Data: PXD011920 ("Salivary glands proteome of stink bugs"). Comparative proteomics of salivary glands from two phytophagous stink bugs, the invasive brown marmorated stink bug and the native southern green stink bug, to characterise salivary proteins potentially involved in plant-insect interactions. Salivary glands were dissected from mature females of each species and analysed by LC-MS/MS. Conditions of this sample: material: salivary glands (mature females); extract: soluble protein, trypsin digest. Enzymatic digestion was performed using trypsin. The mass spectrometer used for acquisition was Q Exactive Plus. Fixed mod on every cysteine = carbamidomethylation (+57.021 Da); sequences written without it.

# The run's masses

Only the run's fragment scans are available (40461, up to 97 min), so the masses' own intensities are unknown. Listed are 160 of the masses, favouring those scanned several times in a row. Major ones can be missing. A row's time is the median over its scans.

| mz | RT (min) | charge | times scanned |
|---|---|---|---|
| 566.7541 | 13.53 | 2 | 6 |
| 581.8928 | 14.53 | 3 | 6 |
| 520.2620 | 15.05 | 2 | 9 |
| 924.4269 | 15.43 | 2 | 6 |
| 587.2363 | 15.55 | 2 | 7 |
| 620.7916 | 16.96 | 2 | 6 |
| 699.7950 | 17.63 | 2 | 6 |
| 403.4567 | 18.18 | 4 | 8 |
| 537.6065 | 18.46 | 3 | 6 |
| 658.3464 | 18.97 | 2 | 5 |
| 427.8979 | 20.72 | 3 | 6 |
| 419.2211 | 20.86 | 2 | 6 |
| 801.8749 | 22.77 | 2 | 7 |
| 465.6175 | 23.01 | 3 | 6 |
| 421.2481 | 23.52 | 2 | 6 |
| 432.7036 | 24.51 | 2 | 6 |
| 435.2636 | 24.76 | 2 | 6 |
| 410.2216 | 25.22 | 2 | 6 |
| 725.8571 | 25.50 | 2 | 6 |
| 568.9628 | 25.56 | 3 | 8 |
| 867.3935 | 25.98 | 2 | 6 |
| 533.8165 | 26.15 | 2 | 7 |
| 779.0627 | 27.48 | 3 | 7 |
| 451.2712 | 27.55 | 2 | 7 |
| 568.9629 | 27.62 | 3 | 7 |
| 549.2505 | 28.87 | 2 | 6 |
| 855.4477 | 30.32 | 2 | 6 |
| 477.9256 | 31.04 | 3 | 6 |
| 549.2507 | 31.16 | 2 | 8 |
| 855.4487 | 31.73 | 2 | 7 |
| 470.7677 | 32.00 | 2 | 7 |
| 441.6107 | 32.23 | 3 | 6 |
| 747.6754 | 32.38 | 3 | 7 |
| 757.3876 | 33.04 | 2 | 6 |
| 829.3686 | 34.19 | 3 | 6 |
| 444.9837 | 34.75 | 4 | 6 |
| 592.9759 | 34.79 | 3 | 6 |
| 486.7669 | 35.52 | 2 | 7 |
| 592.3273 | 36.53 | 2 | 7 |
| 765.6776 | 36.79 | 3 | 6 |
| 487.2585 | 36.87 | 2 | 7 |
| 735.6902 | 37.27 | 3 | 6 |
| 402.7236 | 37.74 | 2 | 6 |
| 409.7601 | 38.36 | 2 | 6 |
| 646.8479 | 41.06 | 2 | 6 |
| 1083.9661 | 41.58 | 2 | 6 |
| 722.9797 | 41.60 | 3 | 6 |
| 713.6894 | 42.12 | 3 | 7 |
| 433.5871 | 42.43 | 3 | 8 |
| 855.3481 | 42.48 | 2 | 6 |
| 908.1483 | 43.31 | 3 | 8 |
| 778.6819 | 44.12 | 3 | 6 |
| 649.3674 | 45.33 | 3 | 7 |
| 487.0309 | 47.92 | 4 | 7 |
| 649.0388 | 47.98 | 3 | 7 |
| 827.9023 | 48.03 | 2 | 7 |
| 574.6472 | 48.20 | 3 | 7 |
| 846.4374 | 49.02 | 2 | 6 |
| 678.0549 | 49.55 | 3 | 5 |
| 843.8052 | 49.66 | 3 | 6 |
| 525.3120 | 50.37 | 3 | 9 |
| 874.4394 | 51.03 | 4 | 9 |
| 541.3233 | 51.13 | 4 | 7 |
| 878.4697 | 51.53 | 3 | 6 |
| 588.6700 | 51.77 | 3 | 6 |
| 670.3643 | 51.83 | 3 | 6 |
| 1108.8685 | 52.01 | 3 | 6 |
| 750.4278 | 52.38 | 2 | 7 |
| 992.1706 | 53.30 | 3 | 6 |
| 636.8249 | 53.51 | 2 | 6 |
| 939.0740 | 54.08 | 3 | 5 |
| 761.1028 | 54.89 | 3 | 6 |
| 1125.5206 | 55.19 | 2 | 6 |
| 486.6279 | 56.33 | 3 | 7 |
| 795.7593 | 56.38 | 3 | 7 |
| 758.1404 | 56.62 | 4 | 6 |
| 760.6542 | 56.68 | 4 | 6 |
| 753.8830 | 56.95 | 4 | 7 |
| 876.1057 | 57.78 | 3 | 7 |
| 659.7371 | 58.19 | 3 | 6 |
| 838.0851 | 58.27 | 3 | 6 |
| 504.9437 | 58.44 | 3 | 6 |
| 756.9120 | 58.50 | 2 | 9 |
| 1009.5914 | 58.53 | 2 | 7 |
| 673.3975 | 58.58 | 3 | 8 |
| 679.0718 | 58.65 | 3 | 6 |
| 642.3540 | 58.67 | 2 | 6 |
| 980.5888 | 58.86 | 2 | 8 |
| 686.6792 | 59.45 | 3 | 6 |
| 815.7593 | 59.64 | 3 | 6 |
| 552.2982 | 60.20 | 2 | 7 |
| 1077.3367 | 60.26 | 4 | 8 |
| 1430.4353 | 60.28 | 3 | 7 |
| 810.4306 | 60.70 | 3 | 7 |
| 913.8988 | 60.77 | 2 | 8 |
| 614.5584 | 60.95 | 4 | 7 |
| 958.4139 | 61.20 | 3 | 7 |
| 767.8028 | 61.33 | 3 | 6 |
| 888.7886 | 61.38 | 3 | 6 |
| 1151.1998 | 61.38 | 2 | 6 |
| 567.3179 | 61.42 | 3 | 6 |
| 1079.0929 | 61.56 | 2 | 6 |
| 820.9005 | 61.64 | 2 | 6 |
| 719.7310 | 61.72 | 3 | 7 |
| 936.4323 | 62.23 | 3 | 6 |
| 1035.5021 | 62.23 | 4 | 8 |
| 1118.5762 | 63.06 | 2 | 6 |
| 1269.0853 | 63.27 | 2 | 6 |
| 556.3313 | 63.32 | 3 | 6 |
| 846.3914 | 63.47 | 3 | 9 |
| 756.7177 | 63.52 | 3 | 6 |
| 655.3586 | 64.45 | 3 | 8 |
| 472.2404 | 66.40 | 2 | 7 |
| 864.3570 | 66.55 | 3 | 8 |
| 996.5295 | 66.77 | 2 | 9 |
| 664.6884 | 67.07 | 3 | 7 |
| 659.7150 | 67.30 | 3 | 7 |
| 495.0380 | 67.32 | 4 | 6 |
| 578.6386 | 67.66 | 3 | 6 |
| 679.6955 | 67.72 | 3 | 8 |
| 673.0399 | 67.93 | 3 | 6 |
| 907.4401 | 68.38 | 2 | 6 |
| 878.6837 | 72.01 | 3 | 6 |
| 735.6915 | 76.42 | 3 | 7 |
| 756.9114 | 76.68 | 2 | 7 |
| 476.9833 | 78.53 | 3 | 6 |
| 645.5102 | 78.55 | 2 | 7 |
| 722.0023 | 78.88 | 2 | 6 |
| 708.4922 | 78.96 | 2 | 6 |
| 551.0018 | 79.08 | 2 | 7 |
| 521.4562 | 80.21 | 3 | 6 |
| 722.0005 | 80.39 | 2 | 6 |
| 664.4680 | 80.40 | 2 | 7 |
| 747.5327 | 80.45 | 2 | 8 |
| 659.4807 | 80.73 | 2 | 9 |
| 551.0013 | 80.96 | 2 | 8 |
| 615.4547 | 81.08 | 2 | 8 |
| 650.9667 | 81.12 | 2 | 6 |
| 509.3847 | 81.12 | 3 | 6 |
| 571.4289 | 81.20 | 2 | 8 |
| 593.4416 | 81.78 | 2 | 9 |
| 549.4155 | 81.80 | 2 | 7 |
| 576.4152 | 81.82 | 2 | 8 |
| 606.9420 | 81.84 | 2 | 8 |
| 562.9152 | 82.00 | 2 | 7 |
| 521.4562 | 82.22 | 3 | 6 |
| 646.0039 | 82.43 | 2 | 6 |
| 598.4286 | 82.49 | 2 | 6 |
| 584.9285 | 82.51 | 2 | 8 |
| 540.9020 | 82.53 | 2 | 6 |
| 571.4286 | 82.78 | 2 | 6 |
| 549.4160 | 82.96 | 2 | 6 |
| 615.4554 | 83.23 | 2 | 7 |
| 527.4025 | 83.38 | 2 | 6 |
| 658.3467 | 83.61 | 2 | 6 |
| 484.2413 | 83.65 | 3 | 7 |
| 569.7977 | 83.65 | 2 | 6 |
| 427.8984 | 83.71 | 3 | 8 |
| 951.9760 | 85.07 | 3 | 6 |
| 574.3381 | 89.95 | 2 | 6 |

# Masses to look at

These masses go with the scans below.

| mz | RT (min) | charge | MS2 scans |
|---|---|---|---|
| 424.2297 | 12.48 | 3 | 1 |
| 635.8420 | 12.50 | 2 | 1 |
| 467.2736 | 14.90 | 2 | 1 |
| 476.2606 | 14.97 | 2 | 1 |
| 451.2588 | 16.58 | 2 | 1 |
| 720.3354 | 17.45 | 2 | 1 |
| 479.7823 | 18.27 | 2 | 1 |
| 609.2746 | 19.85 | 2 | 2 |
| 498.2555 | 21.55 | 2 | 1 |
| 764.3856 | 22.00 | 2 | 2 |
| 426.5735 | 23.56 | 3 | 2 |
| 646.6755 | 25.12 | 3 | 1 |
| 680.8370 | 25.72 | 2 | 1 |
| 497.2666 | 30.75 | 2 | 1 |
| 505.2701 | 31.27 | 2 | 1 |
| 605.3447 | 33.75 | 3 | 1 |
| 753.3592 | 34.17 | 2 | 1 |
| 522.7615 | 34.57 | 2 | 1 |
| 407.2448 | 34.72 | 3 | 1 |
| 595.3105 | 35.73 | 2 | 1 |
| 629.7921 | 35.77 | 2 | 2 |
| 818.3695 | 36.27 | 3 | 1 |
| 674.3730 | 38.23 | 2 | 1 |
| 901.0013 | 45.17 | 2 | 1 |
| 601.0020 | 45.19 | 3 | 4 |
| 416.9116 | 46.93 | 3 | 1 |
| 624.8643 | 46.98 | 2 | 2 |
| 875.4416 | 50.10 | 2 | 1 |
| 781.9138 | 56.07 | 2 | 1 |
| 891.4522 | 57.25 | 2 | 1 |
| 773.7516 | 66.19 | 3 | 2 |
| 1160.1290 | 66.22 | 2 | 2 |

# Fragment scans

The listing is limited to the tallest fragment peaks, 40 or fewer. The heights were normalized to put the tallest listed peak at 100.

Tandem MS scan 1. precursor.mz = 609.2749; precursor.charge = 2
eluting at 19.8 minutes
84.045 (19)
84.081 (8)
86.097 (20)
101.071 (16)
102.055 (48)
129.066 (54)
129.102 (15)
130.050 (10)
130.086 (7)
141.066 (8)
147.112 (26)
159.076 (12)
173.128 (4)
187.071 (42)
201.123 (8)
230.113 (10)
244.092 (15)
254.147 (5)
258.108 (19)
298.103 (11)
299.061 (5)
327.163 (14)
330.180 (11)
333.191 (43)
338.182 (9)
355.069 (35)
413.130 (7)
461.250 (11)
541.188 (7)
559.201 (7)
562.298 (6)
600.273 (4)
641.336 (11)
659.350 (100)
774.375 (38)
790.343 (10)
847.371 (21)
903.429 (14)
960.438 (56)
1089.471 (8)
Candidate peptides:
1) AGEGEDPTQWK (confidence 99%)
Peak annotations: y5 659.350 | y8 960.438 | b2 129.066 | immonium E 102.055 | y2 333.191 | internal GE 187.071 | y6 774.375 | y1 147.112 | immonium E-18 84.045 | b3 258.108 | a2 101.071 | y1-18 129.102 | internal GEG 244.092 | y7 903.429 | internal PTQ 327.163 | internal GE-28 159.076 | y3 461.250 | y5(2+) 330.180 | y5-18 641.336 | a3 230.113 | y9 1089.471 | immonium K-17 84.081 | b6-18 541.188 | y1-17 130.086 | b6 559.201 | y4 562.298 | p-18(2+) 600.273

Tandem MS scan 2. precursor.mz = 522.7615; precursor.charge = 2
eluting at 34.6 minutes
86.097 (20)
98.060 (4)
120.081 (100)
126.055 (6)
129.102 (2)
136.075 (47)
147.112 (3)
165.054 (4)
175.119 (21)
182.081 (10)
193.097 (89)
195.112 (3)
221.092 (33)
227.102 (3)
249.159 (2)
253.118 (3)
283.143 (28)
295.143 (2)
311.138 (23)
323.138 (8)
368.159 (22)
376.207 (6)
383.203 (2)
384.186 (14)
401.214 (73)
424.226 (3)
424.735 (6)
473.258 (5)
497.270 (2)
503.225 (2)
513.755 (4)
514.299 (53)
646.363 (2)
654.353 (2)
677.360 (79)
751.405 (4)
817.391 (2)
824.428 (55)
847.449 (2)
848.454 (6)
Candidate peptides:
1) GYFYIPER (confidence 99%)
Peak annotations: immonium F 120.081 | a2 193.097 | y5 677.360 | y3 401.214 | y6 824.428 | y4 514.299 | immonium Y 136.075 | b2 221.092 | internal YF-28 283.143 | internal YF 311.138 | b3 368.159 | y1 175.119 | immonium L/I 86.097 | y3-17 384.186 | p-18(2+) 513.755 | internal PE 227.102 | y4-17 497.270 | y3-18 383.203

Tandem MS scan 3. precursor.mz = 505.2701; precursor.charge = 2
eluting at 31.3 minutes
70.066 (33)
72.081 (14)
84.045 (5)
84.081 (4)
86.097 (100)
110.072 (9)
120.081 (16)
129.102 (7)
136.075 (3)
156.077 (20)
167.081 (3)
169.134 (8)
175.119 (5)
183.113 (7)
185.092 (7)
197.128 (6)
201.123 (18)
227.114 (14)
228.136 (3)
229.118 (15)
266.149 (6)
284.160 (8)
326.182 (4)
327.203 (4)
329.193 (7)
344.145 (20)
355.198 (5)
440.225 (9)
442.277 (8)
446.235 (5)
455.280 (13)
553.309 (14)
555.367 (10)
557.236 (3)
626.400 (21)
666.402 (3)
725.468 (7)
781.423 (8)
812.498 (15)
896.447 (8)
Candidate peptides:
1) IDDILNVAH (confidence 99%)
Peak annotations: immonium L/I 86.097 | b3 344.145 | y1 156.077 | a2 201.123 | b2 229.118 | immonium V 72.081 | y2 227.114 | y5 553.309 | y4 440.225 | immonium H 110.072 | y7 781.423 | y8 896.447 | y3 326.182 | internal LNV 327.203 | internal LN 228.136
Looks chimeric with: VPSVAILPGR, 2+, precursor 504.81. Ions: y1 175.119 | b2 197.128 | b3 284.160 | y3 329.193 | y4 442.277 | y6 626.400 | y7 725.468 | y8 812.498

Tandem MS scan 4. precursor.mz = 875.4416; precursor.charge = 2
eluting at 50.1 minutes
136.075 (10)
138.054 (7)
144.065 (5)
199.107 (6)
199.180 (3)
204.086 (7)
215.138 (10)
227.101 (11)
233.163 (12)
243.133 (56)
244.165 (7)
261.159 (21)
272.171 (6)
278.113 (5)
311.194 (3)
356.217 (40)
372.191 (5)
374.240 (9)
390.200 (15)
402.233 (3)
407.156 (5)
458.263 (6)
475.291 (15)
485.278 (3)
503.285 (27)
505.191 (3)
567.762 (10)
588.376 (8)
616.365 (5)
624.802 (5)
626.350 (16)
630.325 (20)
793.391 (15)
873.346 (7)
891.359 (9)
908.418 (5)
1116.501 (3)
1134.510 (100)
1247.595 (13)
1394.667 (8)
Candidate peptides:
1) LELFLPEDYPMSAPK (confidence 99%)
Peak annotations: y10 1134.510 | b2 243.133 | b3 356.217 | b4 503.285 | internal LF 261.159 | y6 630.325 | a4 475.291 | internal ELF 390.200 | y7 793.391 | y11 1247.595 | internal LF-28 233.163 | internal PE 227.101 | a2 215.138 | immonium Y 136.075 | y10(2+) 567.762 | internal LFL 374.240 | a5 588.376 | y12 1394.667 | y2 244.165 | internal PE-28 199.107 | b5 616.365 | y8 908.418 | internal ELF-18 372.191 | internal PEDY 505.191 | y10-18 1116.501 | b4-18 485.278 | y4 402.233

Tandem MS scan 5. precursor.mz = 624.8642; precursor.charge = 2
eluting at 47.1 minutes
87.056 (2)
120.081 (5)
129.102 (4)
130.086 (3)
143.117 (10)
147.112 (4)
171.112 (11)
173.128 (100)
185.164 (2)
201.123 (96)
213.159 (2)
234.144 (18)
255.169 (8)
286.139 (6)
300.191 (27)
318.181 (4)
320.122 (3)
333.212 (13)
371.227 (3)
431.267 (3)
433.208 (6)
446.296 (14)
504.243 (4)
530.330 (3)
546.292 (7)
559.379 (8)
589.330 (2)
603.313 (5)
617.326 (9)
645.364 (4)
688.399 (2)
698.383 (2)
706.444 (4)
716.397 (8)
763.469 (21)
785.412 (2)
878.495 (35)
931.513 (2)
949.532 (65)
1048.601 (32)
Candidate peptides:
1) SLVADGFLLVSK (confidence 99%)
Peak annotations: a2 173.128 | b2 201.123 | y9 949.532 | y8 878.495 | y10 1048.601 | b3 300.191 | y7 763.469 | y2 234.144 | y4 446.296 | y3 333.212 | internal VA 171.112 | internal VA-28 143.117 | y5 559.379 | internal VAD 286.139 | internal DGFL 433.208 | immonium F 120.081 | internal GFL 318.181 | y1-18 129.102 | y1 147.112 | y6 706.444 | internal GFLL 431.267 | internal DGF 320.122 | b4 371.227 | y1-17 130.086 | internal LV-28 185.164 | y9-18 931.513 | b8-18 785.412 | internal LV 213.159

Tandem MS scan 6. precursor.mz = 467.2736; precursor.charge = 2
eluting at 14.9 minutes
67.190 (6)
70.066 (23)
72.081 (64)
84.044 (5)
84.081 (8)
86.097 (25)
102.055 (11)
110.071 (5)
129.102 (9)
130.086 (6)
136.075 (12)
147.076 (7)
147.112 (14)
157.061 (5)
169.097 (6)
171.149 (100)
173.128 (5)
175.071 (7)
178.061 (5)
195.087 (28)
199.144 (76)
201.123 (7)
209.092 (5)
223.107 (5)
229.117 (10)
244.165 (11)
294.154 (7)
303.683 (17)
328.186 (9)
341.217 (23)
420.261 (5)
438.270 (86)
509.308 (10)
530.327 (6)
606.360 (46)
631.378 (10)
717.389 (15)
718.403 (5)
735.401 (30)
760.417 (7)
Candidate peptides:
1) VVEPAPPPK (confidence 99%)
Peak annotations: a2 171.149 | y4 438.270 | b2 199.144 | immonium V 72.081 | y6 606.360 | y7 735.401 | y3 341.217 | immonium P 70.066 | y6(2+) 303.683 | y7-18 717.389 | y1 147.112 | immonium E 102.055 | y2 244.165 | y5 509.308 | internal VE 229.117 | b3 328.186 | y1-18 129.102 | immonium K-17 84.081 | internal VE-28 201.123 | y1-17 130.086 | internal PA 169.097 | immonium E-18 84.044 | y4-18 420.261

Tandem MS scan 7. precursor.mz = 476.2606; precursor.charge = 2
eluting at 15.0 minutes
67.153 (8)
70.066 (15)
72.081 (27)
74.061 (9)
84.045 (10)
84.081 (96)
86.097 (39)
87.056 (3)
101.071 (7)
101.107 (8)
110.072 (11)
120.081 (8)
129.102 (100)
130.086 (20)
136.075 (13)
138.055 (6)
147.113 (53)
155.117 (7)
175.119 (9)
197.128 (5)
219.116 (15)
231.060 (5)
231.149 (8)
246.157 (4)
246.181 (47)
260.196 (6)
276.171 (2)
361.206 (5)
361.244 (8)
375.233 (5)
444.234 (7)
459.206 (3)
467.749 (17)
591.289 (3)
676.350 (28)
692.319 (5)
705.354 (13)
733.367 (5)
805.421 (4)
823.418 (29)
Candidate peptides:
1) KFAEDTIK (confidence 99%)
Peak annotations: y1-18 129.102 | immonium K-17 84.081 | y1 147.113 | immonium L/I 86.097 | y7 823.418 | y6 676.350 | y1-17 130.086 | p-17(2+) 467.749 | immonium E-18 84.045 | immonium T 74.061 | immonium F 120.081 | a1 101.107 | y3 361.244 | y2 260.196 | b6 692.319 | internal EDTI 459.206 | b2 276.171

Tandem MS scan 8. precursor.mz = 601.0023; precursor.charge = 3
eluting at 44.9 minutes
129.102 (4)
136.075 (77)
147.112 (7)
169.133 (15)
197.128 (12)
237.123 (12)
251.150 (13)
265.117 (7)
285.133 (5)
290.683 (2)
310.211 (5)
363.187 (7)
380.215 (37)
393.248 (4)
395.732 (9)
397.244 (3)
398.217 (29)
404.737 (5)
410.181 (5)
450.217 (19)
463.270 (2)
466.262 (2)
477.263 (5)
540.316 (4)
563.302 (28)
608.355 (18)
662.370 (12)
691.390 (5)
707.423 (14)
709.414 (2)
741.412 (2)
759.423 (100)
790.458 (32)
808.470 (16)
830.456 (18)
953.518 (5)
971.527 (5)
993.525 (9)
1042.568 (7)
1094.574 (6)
Candidate peptides:
1) IHFPLVTYAPVISSEK (confidence 99%)
Peak annotations: y7 759.423 | immonium Y 136.075 | y7(2+) 380.215 | b7-18 790.458 | b3 398.217 | y5 563.302 | y4 450.217 | y8 830.456 | b5 608.355 | b7 808.470 | internal PV-28 169.133 | b6 707.423 | b2 251.150 | y6 662.370 | internal PV 197.128 | internal TY-28 237.123 | b7-18(2+) 395.732 | y9 993.525 | internal TY 265.117 | b9 1042.568 | y3 363.187 | y1 147.112 | y10 1094.574 | b4-18 477.263 | b7(2+) 404.737 | internal PLV 310.211 | b8 971.527 | b8-18 953.518 | internal HF 285.133 | y1-18 129.102 | internal PVIS 397.244 | y7-18 741.412

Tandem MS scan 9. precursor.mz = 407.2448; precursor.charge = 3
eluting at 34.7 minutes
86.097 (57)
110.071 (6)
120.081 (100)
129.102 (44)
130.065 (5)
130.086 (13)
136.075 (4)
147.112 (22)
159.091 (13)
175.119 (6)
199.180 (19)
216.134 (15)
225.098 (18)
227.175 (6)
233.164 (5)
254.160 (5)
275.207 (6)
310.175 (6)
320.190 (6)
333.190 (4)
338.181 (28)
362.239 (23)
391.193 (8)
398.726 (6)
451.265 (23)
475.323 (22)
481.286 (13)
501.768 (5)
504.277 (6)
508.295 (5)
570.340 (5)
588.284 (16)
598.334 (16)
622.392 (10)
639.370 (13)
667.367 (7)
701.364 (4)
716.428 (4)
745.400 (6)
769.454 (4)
Candidate peptides:
1) SHLLFFLSKK (confidence 99%)
Peak annotations: immonium F 120.081 | immonium L/I 86.097 | y1-18 129.102 | b3 338.181 | y3 362.239 | b4 451.265 | y4 475.323 | y1 147.112 | internal LL-28 199.180 | b2 225.098 | b5 598.334 | internal SK 216.134 | y1-17 130.086 | y5 622.392 | internal LL 227.175 | immonium H 110.071 | y2 275.207 | b6 745.400 | a5 570.340 | y6 769.454

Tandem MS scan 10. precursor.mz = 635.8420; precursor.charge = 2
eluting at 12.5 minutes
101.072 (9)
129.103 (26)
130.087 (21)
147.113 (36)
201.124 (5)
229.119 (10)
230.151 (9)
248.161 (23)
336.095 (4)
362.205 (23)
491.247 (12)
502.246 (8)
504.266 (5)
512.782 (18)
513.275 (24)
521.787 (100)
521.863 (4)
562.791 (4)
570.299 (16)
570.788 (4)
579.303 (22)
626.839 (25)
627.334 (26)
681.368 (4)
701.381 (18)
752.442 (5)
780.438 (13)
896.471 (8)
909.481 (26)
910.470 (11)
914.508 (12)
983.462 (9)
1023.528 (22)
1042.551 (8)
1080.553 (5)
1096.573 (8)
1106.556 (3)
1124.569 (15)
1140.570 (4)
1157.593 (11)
Candidate peptides:
1) IDQGRPIENTK (confidence 99%)
Peak annotations: y9(2+) 521.787 | y1 147.113 | p-17(2+) 627.334 | b8 909.481 | y1-18 129.103 | p-18(2+) 626.839 | y9-17(2+) 513.275 | y2 248.161 | y3 362.205 | b9 1023.528 | y10(2+) 579.303 | y1-17 130.087 | y6 701.381 | y9-18(2+) 512.782 | b5 570.299 | b10 1124.569 | b7 780.438 | y4 491.247 | y8 914.508 | y10 1157.593 | b2 229.119 | immonium Q 101.072 | y2-18 230.151 | a10 1096.573 | a2 201.124 | a7 752.442 | b10(2+) 562.791 | y10-17 1140.570 | y10-17(2+) 570.788 | b10-18 1106.556

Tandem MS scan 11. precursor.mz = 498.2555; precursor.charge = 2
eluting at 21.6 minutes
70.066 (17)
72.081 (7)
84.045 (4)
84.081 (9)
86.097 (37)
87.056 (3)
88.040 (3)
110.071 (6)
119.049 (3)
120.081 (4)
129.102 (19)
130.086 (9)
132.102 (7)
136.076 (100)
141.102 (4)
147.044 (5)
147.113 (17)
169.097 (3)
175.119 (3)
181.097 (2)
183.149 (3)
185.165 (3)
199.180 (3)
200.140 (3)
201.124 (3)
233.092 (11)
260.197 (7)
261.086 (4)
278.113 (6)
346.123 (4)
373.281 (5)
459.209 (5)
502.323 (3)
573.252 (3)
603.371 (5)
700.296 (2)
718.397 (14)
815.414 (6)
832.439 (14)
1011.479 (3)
Candidate peptides:
1) YNDTELIK (confidence 99%)
Peak annotations: immonium Y 136.076 | immonium L/I 86.097 | y1-18 129.102 | y1 147.113 | y6 718.397 | y7 832.439 | y1-17 130.086 | immonium K-17 84.081 | y2 260.197 | b2 278.113 | y7-17 815.414 | internal DTEL 459.209 | y3 373.281 | y5 603.371 | b2-17 261.086 | internal DTE 346.123 | immonium E-18 84.045 | immonium D 88.040 | y4 502.323 | immonium N 87.056

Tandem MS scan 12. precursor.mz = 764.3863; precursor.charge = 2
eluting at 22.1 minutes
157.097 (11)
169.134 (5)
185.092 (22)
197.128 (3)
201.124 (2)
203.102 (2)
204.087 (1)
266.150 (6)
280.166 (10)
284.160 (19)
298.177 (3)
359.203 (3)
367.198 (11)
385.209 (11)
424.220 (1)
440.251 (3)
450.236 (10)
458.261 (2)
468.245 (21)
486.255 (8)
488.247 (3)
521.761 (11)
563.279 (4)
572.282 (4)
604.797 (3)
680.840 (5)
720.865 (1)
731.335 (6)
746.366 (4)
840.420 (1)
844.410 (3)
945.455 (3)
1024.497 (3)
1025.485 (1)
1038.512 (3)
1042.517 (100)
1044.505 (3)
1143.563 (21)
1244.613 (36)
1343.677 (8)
Candidate peptides:
1) SPVTTPTINEERPS (confidence 99%)
Peak annotations: y9 1042.517 | y11 1244.613 | b2 185.092 | b5-18 468.245 | y10 1143.563 | b3 284.160 | b4-18 367.198 | y9(2+) 521.761 | a2 157.097 | b4 385.209 | internal PVT-18 280.166 | b5 486.255 | y12 1343.677 | b3-18 266.150 | y6 731.335 | internal PV-28 169.134 | y10(2+) 572.282 | y10-18(2+) 563.279 | y4 488.247 | internal PVT 298.177 | y7 844.410 | y3 359.203 | y8 945.455 | internal PV 197.128 | y9-18 1024.497 | a5 458.261 | internal VT 201.124 | y2 203.102 | y13(2+) 720.865 | y9-17 1025.485

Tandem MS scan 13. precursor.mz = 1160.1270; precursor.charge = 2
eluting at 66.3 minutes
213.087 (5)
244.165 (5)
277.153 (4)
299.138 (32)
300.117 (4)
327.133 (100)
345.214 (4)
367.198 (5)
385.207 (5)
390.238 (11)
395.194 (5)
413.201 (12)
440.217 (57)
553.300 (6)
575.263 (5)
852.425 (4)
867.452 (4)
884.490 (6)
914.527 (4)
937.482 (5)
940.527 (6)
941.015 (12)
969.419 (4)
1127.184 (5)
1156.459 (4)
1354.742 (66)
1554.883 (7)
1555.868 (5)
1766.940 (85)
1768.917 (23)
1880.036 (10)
Candidate peptides:
1) YYILPDSLPLETLLIDDTPK (confidence 99%)
Peak annotations: b2 327.133 | y16 1766.940 | y12 1354.742 | b3 440.217 | a2 299.138 | internal LPDS 413.201 | internal YIL 390.238 | y17 1880.036 | y14 1554.883 | y17(2+) 940.527 | b4 553.300 | internal PD 213.087 | y2 244.165 | y5 575.263 | internal PDS 300.117 | y3 345.214 | internal YI 277.153 | y8 914.527 | b7 852.425

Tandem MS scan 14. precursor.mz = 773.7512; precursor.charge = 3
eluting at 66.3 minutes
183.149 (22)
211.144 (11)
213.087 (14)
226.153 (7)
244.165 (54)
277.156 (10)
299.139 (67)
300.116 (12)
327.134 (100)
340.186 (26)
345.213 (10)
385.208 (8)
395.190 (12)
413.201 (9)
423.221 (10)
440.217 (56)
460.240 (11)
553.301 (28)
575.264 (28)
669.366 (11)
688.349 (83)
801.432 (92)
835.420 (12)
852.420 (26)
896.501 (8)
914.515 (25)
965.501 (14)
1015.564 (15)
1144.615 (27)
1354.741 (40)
Same neutral mass as scan 13, in a different charge state and at about the same time. Recurring here: scan 13's b3, b4, b7, y2, y3, y5, y8 and y12.
Candidate peptides:
1) YYILPDSLPLETLLIDDTPK (confidence 99%)
Peak annotations: b2 327.134 | y7 801.432 | y6 688.349 | a2 299.139 | b3 440.217 | y2 244.165 | y12 1354.741 | b4 553.301 | y5 575.264 | y10 1144.615 | b7 852.420 | internal PLE 340.186 | y8 914.515 | internal LP-28 183.149 | y9 1015.564 | internal PD 213.087 | b8 965.501 | internal PDS 300.116 | y4 460.240 | internal LP 211.144 | y12-17(2+) 669.366 | internal YI 277.156 | y3 345.213 | internal LPDS 413.201 | y8-18 896.501 | y2-18 226.153

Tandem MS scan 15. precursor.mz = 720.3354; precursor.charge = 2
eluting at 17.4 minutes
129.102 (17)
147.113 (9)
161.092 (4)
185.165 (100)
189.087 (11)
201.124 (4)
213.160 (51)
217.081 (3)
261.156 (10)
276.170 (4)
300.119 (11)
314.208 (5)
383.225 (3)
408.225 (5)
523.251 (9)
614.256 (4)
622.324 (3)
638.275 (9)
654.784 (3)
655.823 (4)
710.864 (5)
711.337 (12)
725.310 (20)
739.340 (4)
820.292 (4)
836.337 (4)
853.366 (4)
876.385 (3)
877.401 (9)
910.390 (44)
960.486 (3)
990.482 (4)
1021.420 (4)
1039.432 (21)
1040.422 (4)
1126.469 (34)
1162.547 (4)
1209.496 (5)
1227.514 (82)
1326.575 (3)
Candidate peptides:
1) IVTSEGQSDDFNK (confidence 99%)
Peak annotations: a2 185.165 | y11 1227.514 | b2 213.160 | y8 910.390 | y10 1126.469 | y9 1039.432 | y6 725.310 | y1-18 129.102 | p-18(2+) 711.337 | internal TS 189.087 | y2 261.156 | y1 147.113 | y5 638.275 | y4 523.251 | y3 408.225 | b3 314.208 | y11-18 1209.496 | y9-18 1021.420 | internal TS-28 161.092 | y11(2+) 614.256 | internal VT 201.124 | y7-17 836.337 | y7 853.366 | y12 1326.575 | y12-18(2+) 654.784 | b4-18 383.225 | internal SE 217.081

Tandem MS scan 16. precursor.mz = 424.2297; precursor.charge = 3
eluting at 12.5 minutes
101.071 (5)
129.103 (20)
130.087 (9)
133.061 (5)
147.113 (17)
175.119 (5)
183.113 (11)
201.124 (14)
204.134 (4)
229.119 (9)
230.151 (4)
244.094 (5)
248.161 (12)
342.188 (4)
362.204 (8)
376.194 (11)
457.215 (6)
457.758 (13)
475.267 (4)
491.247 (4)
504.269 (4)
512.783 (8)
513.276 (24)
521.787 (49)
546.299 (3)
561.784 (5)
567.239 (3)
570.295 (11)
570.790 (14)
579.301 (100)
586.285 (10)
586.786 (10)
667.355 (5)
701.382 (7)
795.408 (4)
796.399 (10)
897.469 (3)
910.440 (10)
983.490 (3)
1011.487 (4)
Same neutral mass as scan 10, in a different charge state and at about the same time. Recurring here: that scan's b5, y1, y2, y3, y4, y6, y9(2+) and y10(2+).
Candidate peptides:
1) IDQGRPIENTK (confidence 99%)
Peak annotations: y10(2+) 579.301 | y9(2+) 521.787 | y9-17(2+) 513.276 | y1-18 129.103 | y1 147.113 | y10-17(2+) 570.790 | a2 201.124 | y8(2+) 457.758 | y2 248.161 | b5 570.295 | b2 229.119 | y1-17 130.087 | y9-18(2+) 512.783 | y3 362.204 | y6 701.382 | internal DQGR 457.215 | b6 667.355 | immonium Q 101.071 | internal DQ 244.094 | y4 491.247 | y6-18(2+) 342.188 | y2-18 230.151

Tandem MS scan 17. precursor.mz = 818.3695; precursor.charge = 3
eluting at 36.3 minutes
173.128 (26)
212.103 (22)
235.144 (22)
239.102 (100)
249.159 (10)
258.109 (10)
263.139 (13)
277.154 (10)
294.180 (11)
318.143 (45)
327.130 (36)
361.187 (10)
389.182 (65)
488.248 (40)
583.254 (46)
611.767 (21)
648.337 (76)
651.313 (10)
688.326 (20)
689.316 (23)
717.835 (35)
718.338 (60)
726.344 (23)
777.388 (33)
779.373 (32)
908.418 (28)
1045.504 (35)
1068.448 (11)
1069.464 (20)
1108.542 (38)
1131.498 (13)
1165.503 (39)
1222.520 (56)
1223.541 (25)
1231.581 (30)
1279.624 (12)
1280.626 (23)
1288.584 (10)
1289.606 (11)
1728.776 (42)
Candidate peptides: unknown

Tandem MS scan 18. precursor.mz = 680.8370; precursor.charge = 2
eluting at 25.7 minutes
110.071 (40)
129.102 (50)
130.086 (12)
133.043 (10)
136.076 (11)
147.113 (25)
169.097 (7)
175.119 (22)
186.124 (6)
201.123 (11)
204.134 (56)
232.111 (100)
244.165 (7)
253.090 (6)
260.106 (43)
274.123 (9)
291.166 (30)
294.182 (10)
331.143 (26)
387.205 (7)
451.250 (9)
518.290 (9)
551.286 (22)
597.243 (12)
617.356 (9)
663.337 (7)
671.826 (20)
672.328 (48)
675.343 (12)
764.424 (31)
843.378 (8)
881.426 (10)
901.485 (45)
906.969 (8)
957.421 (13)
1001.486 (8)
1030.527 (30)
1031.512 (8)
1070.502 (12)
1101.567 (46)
Candidate peptides:
1) CVAEHFVNLSGK (confidence 99%)
Peak annotations: a2 232.111 | y2 204.134 | y1-18 129.102 | p-17(2+) 672.328 | y10 1101.567 | y8 901.485 | b2 260.106 | immonium H 110.071 | y7 764.424 | y3 291.166 | y9 1030.527 | b3 331.143 | y1 147.113 | y10(2+) 551.286 | p-18(2+) 671.826 | b8 957.421 | b9 1070.502 | y1-17 130.086 | b5 597.243 | internal LS 201.123 | a1 133.043 | y6 617.356 | y8(2+) 451.250 | y5 518.290 | b7 843.378 | y2-18 186.124

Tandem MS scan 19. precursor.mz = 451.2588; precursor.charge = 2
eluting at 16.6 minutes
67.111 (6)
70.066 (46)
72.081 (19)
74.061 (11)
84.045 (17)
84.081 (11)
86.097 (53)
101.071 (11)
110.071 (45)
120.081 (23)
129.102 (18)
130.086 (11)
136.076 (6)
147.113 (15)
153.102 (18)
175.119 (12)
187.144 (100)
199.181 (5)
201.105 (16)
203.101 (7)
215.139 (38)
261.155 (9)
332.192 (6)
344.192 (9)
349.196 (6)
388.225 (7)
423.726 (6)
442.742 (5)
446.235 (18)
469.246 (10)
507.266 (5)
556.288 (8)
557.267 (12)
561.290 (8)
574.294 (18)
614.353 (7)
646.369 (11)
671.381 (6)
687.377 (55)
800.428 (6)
Candidate peptides:
1) TLLQNAGGK (confidence 98%)
Peak annotations: a2 187.144 | y7 687.377 | immonium L/I 86.097 | b2 215.139 | y6 574.294 | y1-18 129.102 | y5 446.235 | immonium Q-17 84.045 | y1 147.113 | y6-17 557.267 | a1 74.061 | immonium K-17 84.081 | immonium Q 101.071 | y1-17 130.086 | y7(2+) 344.192 | y3 261.155 | y4 332.192 | p-17(2+) 442.742

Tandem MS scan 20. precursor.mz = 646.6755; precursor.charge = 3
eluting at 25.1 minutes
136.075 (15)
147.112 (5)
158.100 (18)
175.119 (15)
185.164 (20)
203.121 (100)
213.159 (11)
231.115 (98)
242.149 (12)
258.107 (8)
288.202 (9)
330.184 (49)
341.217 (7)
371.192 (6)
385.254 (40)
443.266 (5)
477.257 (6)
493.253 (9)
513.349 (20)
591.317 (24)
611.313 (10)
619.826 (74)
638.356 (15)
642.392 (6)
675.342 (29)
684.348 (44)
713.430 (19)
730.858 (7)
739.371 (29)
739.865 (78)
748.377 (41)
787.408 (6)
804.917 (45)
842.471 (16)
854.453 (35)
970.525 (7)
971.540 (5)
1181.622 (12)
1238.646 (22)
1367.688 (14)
Candidate peptides:
1) MVVIQEGPNQEAEKPLR (confidence 99%)
Peak annotations: a2 203.121 | b2 231.115 | y13-17(2+) 739.865 | y11(2+) 619.826 | b3 330.184 | y14(2+) 804.917 | y12(2+) 684.348 | y13(2+) 748.377 | y3 385.254 | y12-18(2+) 675.342 | y10(2+) 591.317 | y11 1238.646 | internal VI-28 185.164 | y4 513.349 | y6 713.430 | y7 842.471 | y1 175.119 | y12 1367.688 | y10 1181.622 | internal IQ 242.149 | internal VI 213.159 | y11-17(2+) 611.313 | y2 288.202 | internal QE 258.107 | internal VIQ 341.217 | y8 970.525 | y5 642.392 | y8-17(2+) 477.257 | internal IQE 371.192 | b4 443.266

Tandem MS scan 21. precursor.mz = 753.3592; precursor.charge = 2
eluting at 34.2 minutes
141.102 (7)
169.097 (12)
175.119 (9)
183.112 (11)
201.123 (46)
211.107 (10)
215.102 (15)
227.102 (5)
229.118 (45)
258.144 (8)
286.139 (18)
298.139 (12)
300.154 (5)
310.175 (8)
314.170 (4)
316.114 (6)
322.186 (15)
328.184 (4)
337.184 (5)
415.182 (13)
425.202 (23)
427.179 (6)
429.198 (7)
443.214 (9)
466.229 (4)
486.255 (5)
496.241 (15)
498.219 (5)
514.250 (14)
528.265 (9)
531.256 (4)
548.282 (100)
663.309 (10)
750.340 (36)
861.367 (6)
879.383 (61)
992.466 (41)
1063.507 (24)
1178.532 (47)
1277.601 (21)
Candidate peptides:
1) EVVDALESDPEFR (confidence 99%)
Peak annotations: y4 548.282 | y7 879.383 | y10 1178.532 | a2 201.123 | b2 229.118 | y8 992.466 | y6 750.340 | y9 1063.507 | b4-18 425.202 | y11 1277.601 | internal VDA 286.139 | b5-18 496.241 | internal VD 215.102 | y2 322.186 | b5 514.250 | b2-18 211.107 | y5 663.309 | b4 443.214 | y1 175.119 | b3-18 310.175 | internal DALE 429.198 | y7-18 861.367 | internal PE 227.102 | internal DAL 300.154 | a5 486.255 | y4-17 531.256 | b3 328.184 | internal VVD 314.170

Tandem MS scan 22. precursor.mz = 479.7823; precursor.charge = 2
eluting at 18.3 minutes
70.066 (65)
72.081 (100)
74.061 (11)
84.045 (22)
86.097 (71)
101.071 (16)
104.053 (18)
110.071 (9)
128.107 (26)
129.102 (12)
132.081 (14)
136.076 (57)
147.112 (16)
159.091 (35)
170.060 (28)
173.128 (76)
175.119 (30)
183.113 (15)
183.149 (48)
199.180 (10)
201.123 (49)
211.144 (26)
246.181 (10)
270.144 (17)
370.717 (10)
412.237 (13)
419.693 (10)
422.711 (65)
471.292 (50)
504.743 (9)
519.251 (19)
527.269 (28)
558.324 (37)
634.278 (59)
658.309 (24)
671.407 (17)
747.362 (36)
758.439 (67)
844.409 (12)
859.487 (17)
Candidate peptides:
1) VTSISPGAVK (confidence 99%)
Peak annotations: immonium V 72.081 | a2 173.128 | immonium L/I 86.097 | y8 758.439 | immonium P 70.066 | y5 471.292 | b2 201.123 | y6 558.324 | b3-18 270.144 | y7 671.407 | y9 859.487 | y1 147.112 | b2-18 183.113 | y1-18 129.102 | immonium T 74.061 | y2 246.181 | y8-18(2+) 370.717

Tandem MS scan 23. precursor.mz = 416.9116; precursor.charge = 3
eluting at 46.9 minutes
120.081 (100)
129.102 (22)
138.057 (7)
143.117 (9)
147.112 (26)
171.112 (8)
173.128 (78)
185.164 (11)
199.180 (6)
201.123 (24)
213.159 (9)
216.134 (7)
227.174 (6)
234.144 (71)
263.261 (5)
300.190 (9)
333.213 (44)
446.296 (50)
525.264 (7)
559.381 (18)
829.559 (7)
The same neutral mass as scan 5, in a different charge state and at about the same time. Recurring here: that scan's b2, b3, y1, y2, y3, y4 and y5.
Candidate peptides:
1) SLVADGFLLVSK (confidence 99%)
Peak annotations: immonium F 120.081 | a2 173.128 | y2 234.144 | y4 446.296 | y3 333.213 | y1 147.112 | b2 201.123 | y1-18 129.102 | y5 559.381 | internal LV-28 185.164 | b3 300.190 | internal LV 213.159 | internal VA-28 143.117 | internal VA 171.112 | y2-18 216.134 | b6-18 525.264 | internal LL-28 199.180 | internal LL 227.174

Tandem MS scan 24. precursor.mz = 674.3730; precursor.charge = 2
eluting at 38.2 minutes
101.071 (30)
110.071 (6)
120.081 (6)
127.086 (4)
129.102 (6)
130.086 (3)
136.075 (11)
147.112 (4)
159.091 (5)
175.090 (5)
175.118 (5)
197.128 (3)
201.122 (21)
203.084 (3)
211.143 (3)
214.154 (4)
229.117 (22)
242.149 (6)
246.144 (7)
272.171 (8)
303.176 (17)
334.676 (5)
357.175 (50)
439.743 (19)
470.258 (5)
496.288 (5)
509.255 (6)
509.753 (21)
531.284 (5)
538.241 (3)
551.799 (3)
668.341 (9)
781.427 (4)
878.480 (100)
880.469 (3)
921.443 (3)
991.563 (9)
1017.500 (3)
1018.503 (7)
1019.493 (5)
Candidate peptides:
1) DLQIPLHLDGAR (confidence 99%)
Peak annotations: y8 878.480 | b3 357.175 | immonium Q 101.071 | b2 229.117 | a2 201.122 | y8(2+) 439.743 | y3 303.176 | y9 991.563 | y6 668.341 | immonium H 110.071 | internal LQ 242.149 | y9(2+) 496.288 | y1 175.118 | b4 470.258 | y5 531.284 | y6(2+) 334.676 | y7 781.427 | internal LQ-28 214.154 | internal IP 211.143 | b10(2+) 551.799

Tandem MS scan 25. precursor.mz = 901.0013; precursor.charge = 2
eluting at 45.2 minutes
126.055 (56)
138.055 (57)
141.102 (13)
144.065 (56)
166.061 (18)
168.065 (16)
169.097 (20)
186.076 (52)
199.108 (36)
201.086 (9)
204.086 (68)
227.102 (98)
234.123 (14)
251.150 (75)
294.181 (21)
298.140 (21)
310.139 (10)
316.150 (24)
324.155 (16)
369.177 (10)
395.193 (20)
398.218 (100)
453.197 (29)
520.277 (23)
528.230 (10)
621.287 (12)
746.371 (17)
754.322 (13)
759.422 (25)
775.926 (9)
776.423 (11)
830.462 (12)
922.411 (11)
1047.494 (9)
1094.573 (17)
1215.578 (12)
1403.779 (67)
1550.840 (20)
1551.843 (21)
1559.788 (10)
The same neutral mass as scan 8, at another charge and at about the same time. Shared peaks include that scan's b2, b3, y7, y8 and y10.
Candidate peptides:
1) IHFPLVTYAPVISSEK (confidence 90%)
Peak annotations: b3 398.218 | b2 251.150 | y13 1403.779 | y7 759.422 | y14 13C 1551.843 | y14 1550.840 | y10 1094.573 | y8 830.462 | y14(2+) 13C 776.423 | y14(2+) 775.926

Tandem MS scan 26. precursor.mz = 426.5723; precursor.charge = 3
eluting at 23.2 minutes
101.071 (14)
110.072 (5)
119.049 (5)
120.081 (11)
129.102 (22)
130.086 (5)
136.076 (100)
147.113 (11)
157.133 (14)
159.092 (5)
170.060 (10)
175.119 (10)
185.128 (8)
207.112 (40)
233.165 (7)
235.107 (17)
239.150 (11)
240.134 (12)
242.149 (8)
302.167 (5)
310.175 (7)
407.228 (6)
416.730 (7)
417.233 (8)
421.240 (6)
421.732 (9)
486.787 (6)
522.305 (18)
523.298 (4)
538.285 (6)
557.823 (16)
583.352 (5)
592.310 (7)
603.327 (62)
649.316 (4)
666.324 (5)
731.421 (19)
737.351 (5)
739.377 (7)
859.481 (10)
Candidate peptides:
1) YAALQKPMSIR (confidence 99%)
Peak annotations: immonium Y 136.076 | y5 603.327 | a2 207.112 | y6 731.421 | y9(2+) 522.305 | b2 235.107 | y10(2+) 557.823 | internal AL-28 157.133 | immonium Q 101.071 | y7 859.481 | y1 175.119 | y7-17(2+) 421.732 | internal LQ 242.149 | internal AL 185.128 | y7-18(2+) 421.240 | y8(2+) 486.787 | y5(2+) 302.167

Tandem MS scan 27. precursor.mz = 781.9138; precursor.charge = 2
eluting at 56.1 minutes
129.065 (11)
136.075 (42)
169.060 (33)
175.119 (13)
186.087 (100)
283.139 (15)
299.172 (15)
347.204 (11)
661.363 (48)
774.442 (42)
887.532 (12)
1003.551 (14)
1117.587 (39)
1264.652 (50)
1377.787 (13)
Candidate peptides:
1) GQIFDDLLSNLTAR (confidence 99%)
Peak annotations: b2 186.087 | y11 1264.652 | y6 661.363 | y7 774.442 | y10 1117.587 | b2-17 169.060 | b3 299.172 | y1 175.119 | y8 887.532 | y3 347.204

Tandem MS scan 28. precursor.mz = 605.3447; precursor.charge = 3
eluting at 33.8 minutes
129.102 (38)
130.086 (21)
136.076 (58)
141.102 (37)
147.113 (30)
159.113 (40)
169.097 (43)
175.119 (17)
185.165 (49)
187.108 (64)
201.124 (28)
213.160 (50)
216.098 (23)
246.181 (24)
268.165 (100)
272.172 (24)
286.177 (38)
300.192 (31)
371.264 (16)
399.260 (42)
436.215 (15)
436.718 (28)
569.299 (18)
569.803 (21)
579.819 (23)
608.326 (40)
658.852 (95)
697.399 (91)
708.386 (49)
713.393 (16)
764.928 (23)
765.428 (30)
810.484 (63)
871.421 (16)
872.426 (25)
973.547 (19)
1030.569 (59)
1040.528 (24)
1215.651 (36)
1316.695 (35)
Candidate peptides:
1) VSVLVTGGAGYIGSHAVVK (confidence 99%)
Peak annotations: b3-18 268.165 | y14(2+) 658.852 | y7 697.399 | b2 187.108 | y8 810.484 | y10 1030.569 | immonium Y 136.076 | internal VL 213.160 | y15(2+) 708.386 | internal VL-28 185.165 | b2-18 169.097 | b4 399.260 | a2 159.113 | y13(2+) 608.326 | b3 286.177 | y1-18 129.102 | y13 1215.651 | y14 1316.695 | internal SVL 300.192 | y16(2+) 13C 765.428 | y1 147.113 | internal VT 201.124 | y2 246.181 | internal TGG 216.098 | y16(2+) 764.928 | y12(2+) 579.819 | y1-17 130.086 | y9 973.547 | a4 371.264

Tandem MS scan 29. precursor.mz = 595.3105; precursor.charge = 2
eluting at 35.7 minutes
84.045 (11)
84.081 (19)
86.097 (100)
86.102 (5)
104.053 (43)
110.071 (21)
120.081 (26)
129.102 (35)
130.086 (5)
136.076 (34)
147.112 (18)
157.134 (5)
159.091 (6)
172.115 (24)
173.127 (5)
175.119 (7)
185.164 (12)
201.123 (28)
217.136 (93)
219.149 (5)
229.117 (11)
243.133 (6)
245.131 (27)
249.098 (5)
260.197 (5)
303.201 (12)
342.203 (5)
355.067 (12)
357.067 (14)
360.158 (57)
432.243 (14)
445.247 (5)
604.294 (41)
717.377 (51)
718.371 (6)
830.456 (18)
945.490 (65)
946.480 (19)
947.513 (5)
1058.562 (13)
Candidate peptides:
1) MLDIIGDEGVK (confidence 99%)
Peak annotations: immonium L/I 86.097 | a2 217.136 | y9 945.490 | b3 360.158 | y7 717.377 | immonium M 104.053 | y6 604.294 | y1-18 129.102 | internal LD-28 201.123 | b2 245.131 | immonium K-17 84.081 | y8 830.456 | y1 147.112 | y4 432.243 | y10 1058.562 | y3 303.201 | immonium E-18 84.045 | internal LD 229.117 | internal LDI 342.203 | y1-17 130.086

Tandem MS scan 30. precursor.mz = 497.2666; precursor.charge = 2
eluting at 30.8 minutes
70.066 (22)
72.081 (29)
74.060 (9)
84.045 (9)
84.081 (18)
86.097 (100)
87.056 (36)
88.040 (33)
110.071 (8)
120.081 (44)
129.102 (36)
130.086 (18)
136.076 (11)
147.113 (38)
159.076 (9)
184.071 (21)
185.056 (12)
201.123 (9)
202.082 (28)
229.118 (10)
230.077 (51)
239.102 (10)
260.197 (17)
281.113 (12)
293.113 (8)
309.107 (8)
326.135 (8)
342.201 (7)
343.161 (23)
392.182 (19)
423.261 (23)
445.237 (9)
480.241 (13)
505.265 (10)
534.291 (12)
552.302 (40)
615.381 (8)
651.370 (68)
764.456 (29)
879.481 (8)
Candidate peptides:
1) NDLVEYIK (confidence 99%)
Peak annotations: immonium L/I 86.097 | y5 651.370 | b2 230.077 | y4 552.302 | y1 147.113 | a1 87.056 | y1-18 129.102 | immonium D 88.040 | immonium V 72.081 | y6 764.456 | a2 202.082 | b3 343.161 | y3 423.261 | internal VEY 392.182 | y1-17 130.086 | immonium K-17 84.081 | y2 260.197 | y4-18 534.291 | immonium Y 136.076 | internal DL 229.118 | internal LVEY 505.265 | internal DL-28 201.123 | immonium E-18 84.045 | y7 879.481 | internal EY 293.113 | b3-17 326.135 | internal LVE 342.201

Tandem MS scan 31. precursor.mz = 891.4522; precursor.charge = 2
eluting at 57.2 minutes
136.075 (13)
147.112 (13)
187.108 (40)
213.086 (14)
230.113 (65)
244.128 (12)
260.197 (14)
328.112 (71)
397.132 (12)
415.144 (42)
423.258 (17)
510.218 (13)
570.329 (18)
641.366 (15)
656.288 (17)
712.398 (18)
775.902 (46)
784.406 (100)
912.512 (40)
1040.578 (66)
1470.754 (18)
Candidate peptides:
1) DVPDDSIQSLAAFYLK (confidence 99%)
Peak annotations: y14(2+) 784.406 | internal PDD 328.112 | y9 1040.578 | y14-17(2+) 775.902 | internal PDDS 415.144 | y8 912.512 | a2 187.108 | y6 712.398 | y13 1470.754 | y4 570.329 | y3 423.258 | internal PDDSIQ 656.288 | y5 641.366 | y2 260.197 | internal PD 213.086 | immonium Y 136.075 | y1 147.112

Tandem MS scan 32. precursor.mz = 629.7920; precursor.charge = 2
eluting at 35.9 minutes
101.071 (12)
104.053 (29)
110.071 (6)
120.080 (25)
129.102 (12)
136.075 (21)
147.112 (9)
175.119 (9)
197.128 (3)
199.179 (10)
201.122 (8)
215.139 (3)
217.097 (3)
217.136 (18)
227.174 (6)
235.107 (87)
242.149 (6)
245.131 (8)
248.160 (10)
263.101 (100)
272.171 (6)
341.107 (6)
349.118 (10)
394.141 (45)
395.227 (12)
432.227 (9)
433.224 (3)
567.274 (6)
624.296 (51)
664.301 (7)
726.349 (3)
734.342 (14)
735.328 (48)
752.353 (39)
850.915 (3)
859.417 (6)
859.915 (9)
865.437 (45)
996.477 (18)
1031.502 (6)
Candidate peptides:
1) DFMIQGGDFTK (confidence 99%)
Peak annotations: b2 263.101 | a2 235.107 | y6 624.296 | y7-17 735.328 | b3 394.141 | y8 865.437 | y7 752.353 | immonium M 104.053 | immonium F 120.080 | internal MI-28 217.136 | y9 996.477 | y7-18 734.342 | y1-18 129.102 | immonium Q 101.071 | y3 395.227 | y2 248.160 | y1 147.112 | internal MI 245.131 | internal IQ 242.149 | y5 567.274 | y8(2+) 433.224

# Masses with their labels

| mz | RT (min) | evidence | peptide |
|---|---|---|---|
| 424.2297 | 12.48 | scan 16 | IDQGRPIENTK |
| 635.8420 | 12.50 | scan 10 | IDQGRPIENTK |
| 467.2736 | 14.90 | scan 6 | VVEPAPPPK |
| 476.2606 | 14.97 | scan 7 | KFAEDTIK |
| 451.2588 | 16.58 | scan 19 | TLLQNAGGK |
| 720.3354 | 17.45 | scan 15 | IVTSEGQSDDFNK |
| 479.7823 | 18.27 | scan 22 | VTSISPGAVK |
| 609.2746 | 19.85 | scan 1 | AGEGEDPTQWK |
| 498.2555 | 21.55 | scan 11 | YNDTELIK |
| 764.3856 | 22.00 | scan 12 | SPVTTPTINEERPS |
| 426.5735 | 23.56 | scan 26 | YAALQKPMSIR |
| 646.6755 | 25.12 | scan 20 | MVVIQEGPNQEAEKPLR |
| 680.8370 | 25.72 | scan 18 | CVAEHFVNLSGK |
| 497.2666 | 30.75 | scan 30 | NDLVEYIK |
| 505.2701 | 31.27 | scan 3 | IDDILNVAH |
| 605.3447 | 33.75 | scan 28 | VSVLVTGGAGYIGSHAVVK |
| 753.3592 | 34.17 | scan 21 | EVVDALESDPEFR |
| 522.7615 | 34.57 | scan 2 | GYFYIPER |
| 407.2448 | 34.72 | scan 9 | SHLLFFLSKK |
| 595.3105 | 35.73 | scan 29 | MLDIIGDEGVK |
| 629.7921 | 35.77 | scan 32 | DFMIQGGDFTK |
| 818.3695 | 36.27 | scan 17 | not assigned |
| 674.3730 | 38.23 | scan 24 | DLQIPLHLDGAR |
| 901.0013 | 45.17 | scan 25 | IHFPLVTYAPVISSEK |
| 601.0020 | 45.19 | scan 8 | IHFPLVTYAPVISSEK |
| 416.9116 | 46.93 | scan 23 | SLVADGFLLVSK |
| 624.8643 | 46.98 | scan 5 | SLVADGFLLVSK |
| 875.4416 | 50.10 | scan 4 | LELFLPEDYPMSAPK |
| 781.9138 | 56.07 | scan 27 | GQIFDDLLSNLTAR |
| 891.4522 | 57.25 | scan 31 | DVPDDSIQSLAAFYLK |
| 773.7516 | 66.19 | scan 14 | YYILPDSLPLETLLIDDTPK |
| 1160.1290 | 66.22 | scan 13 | YYILPDSLPLETLLIDDTPK |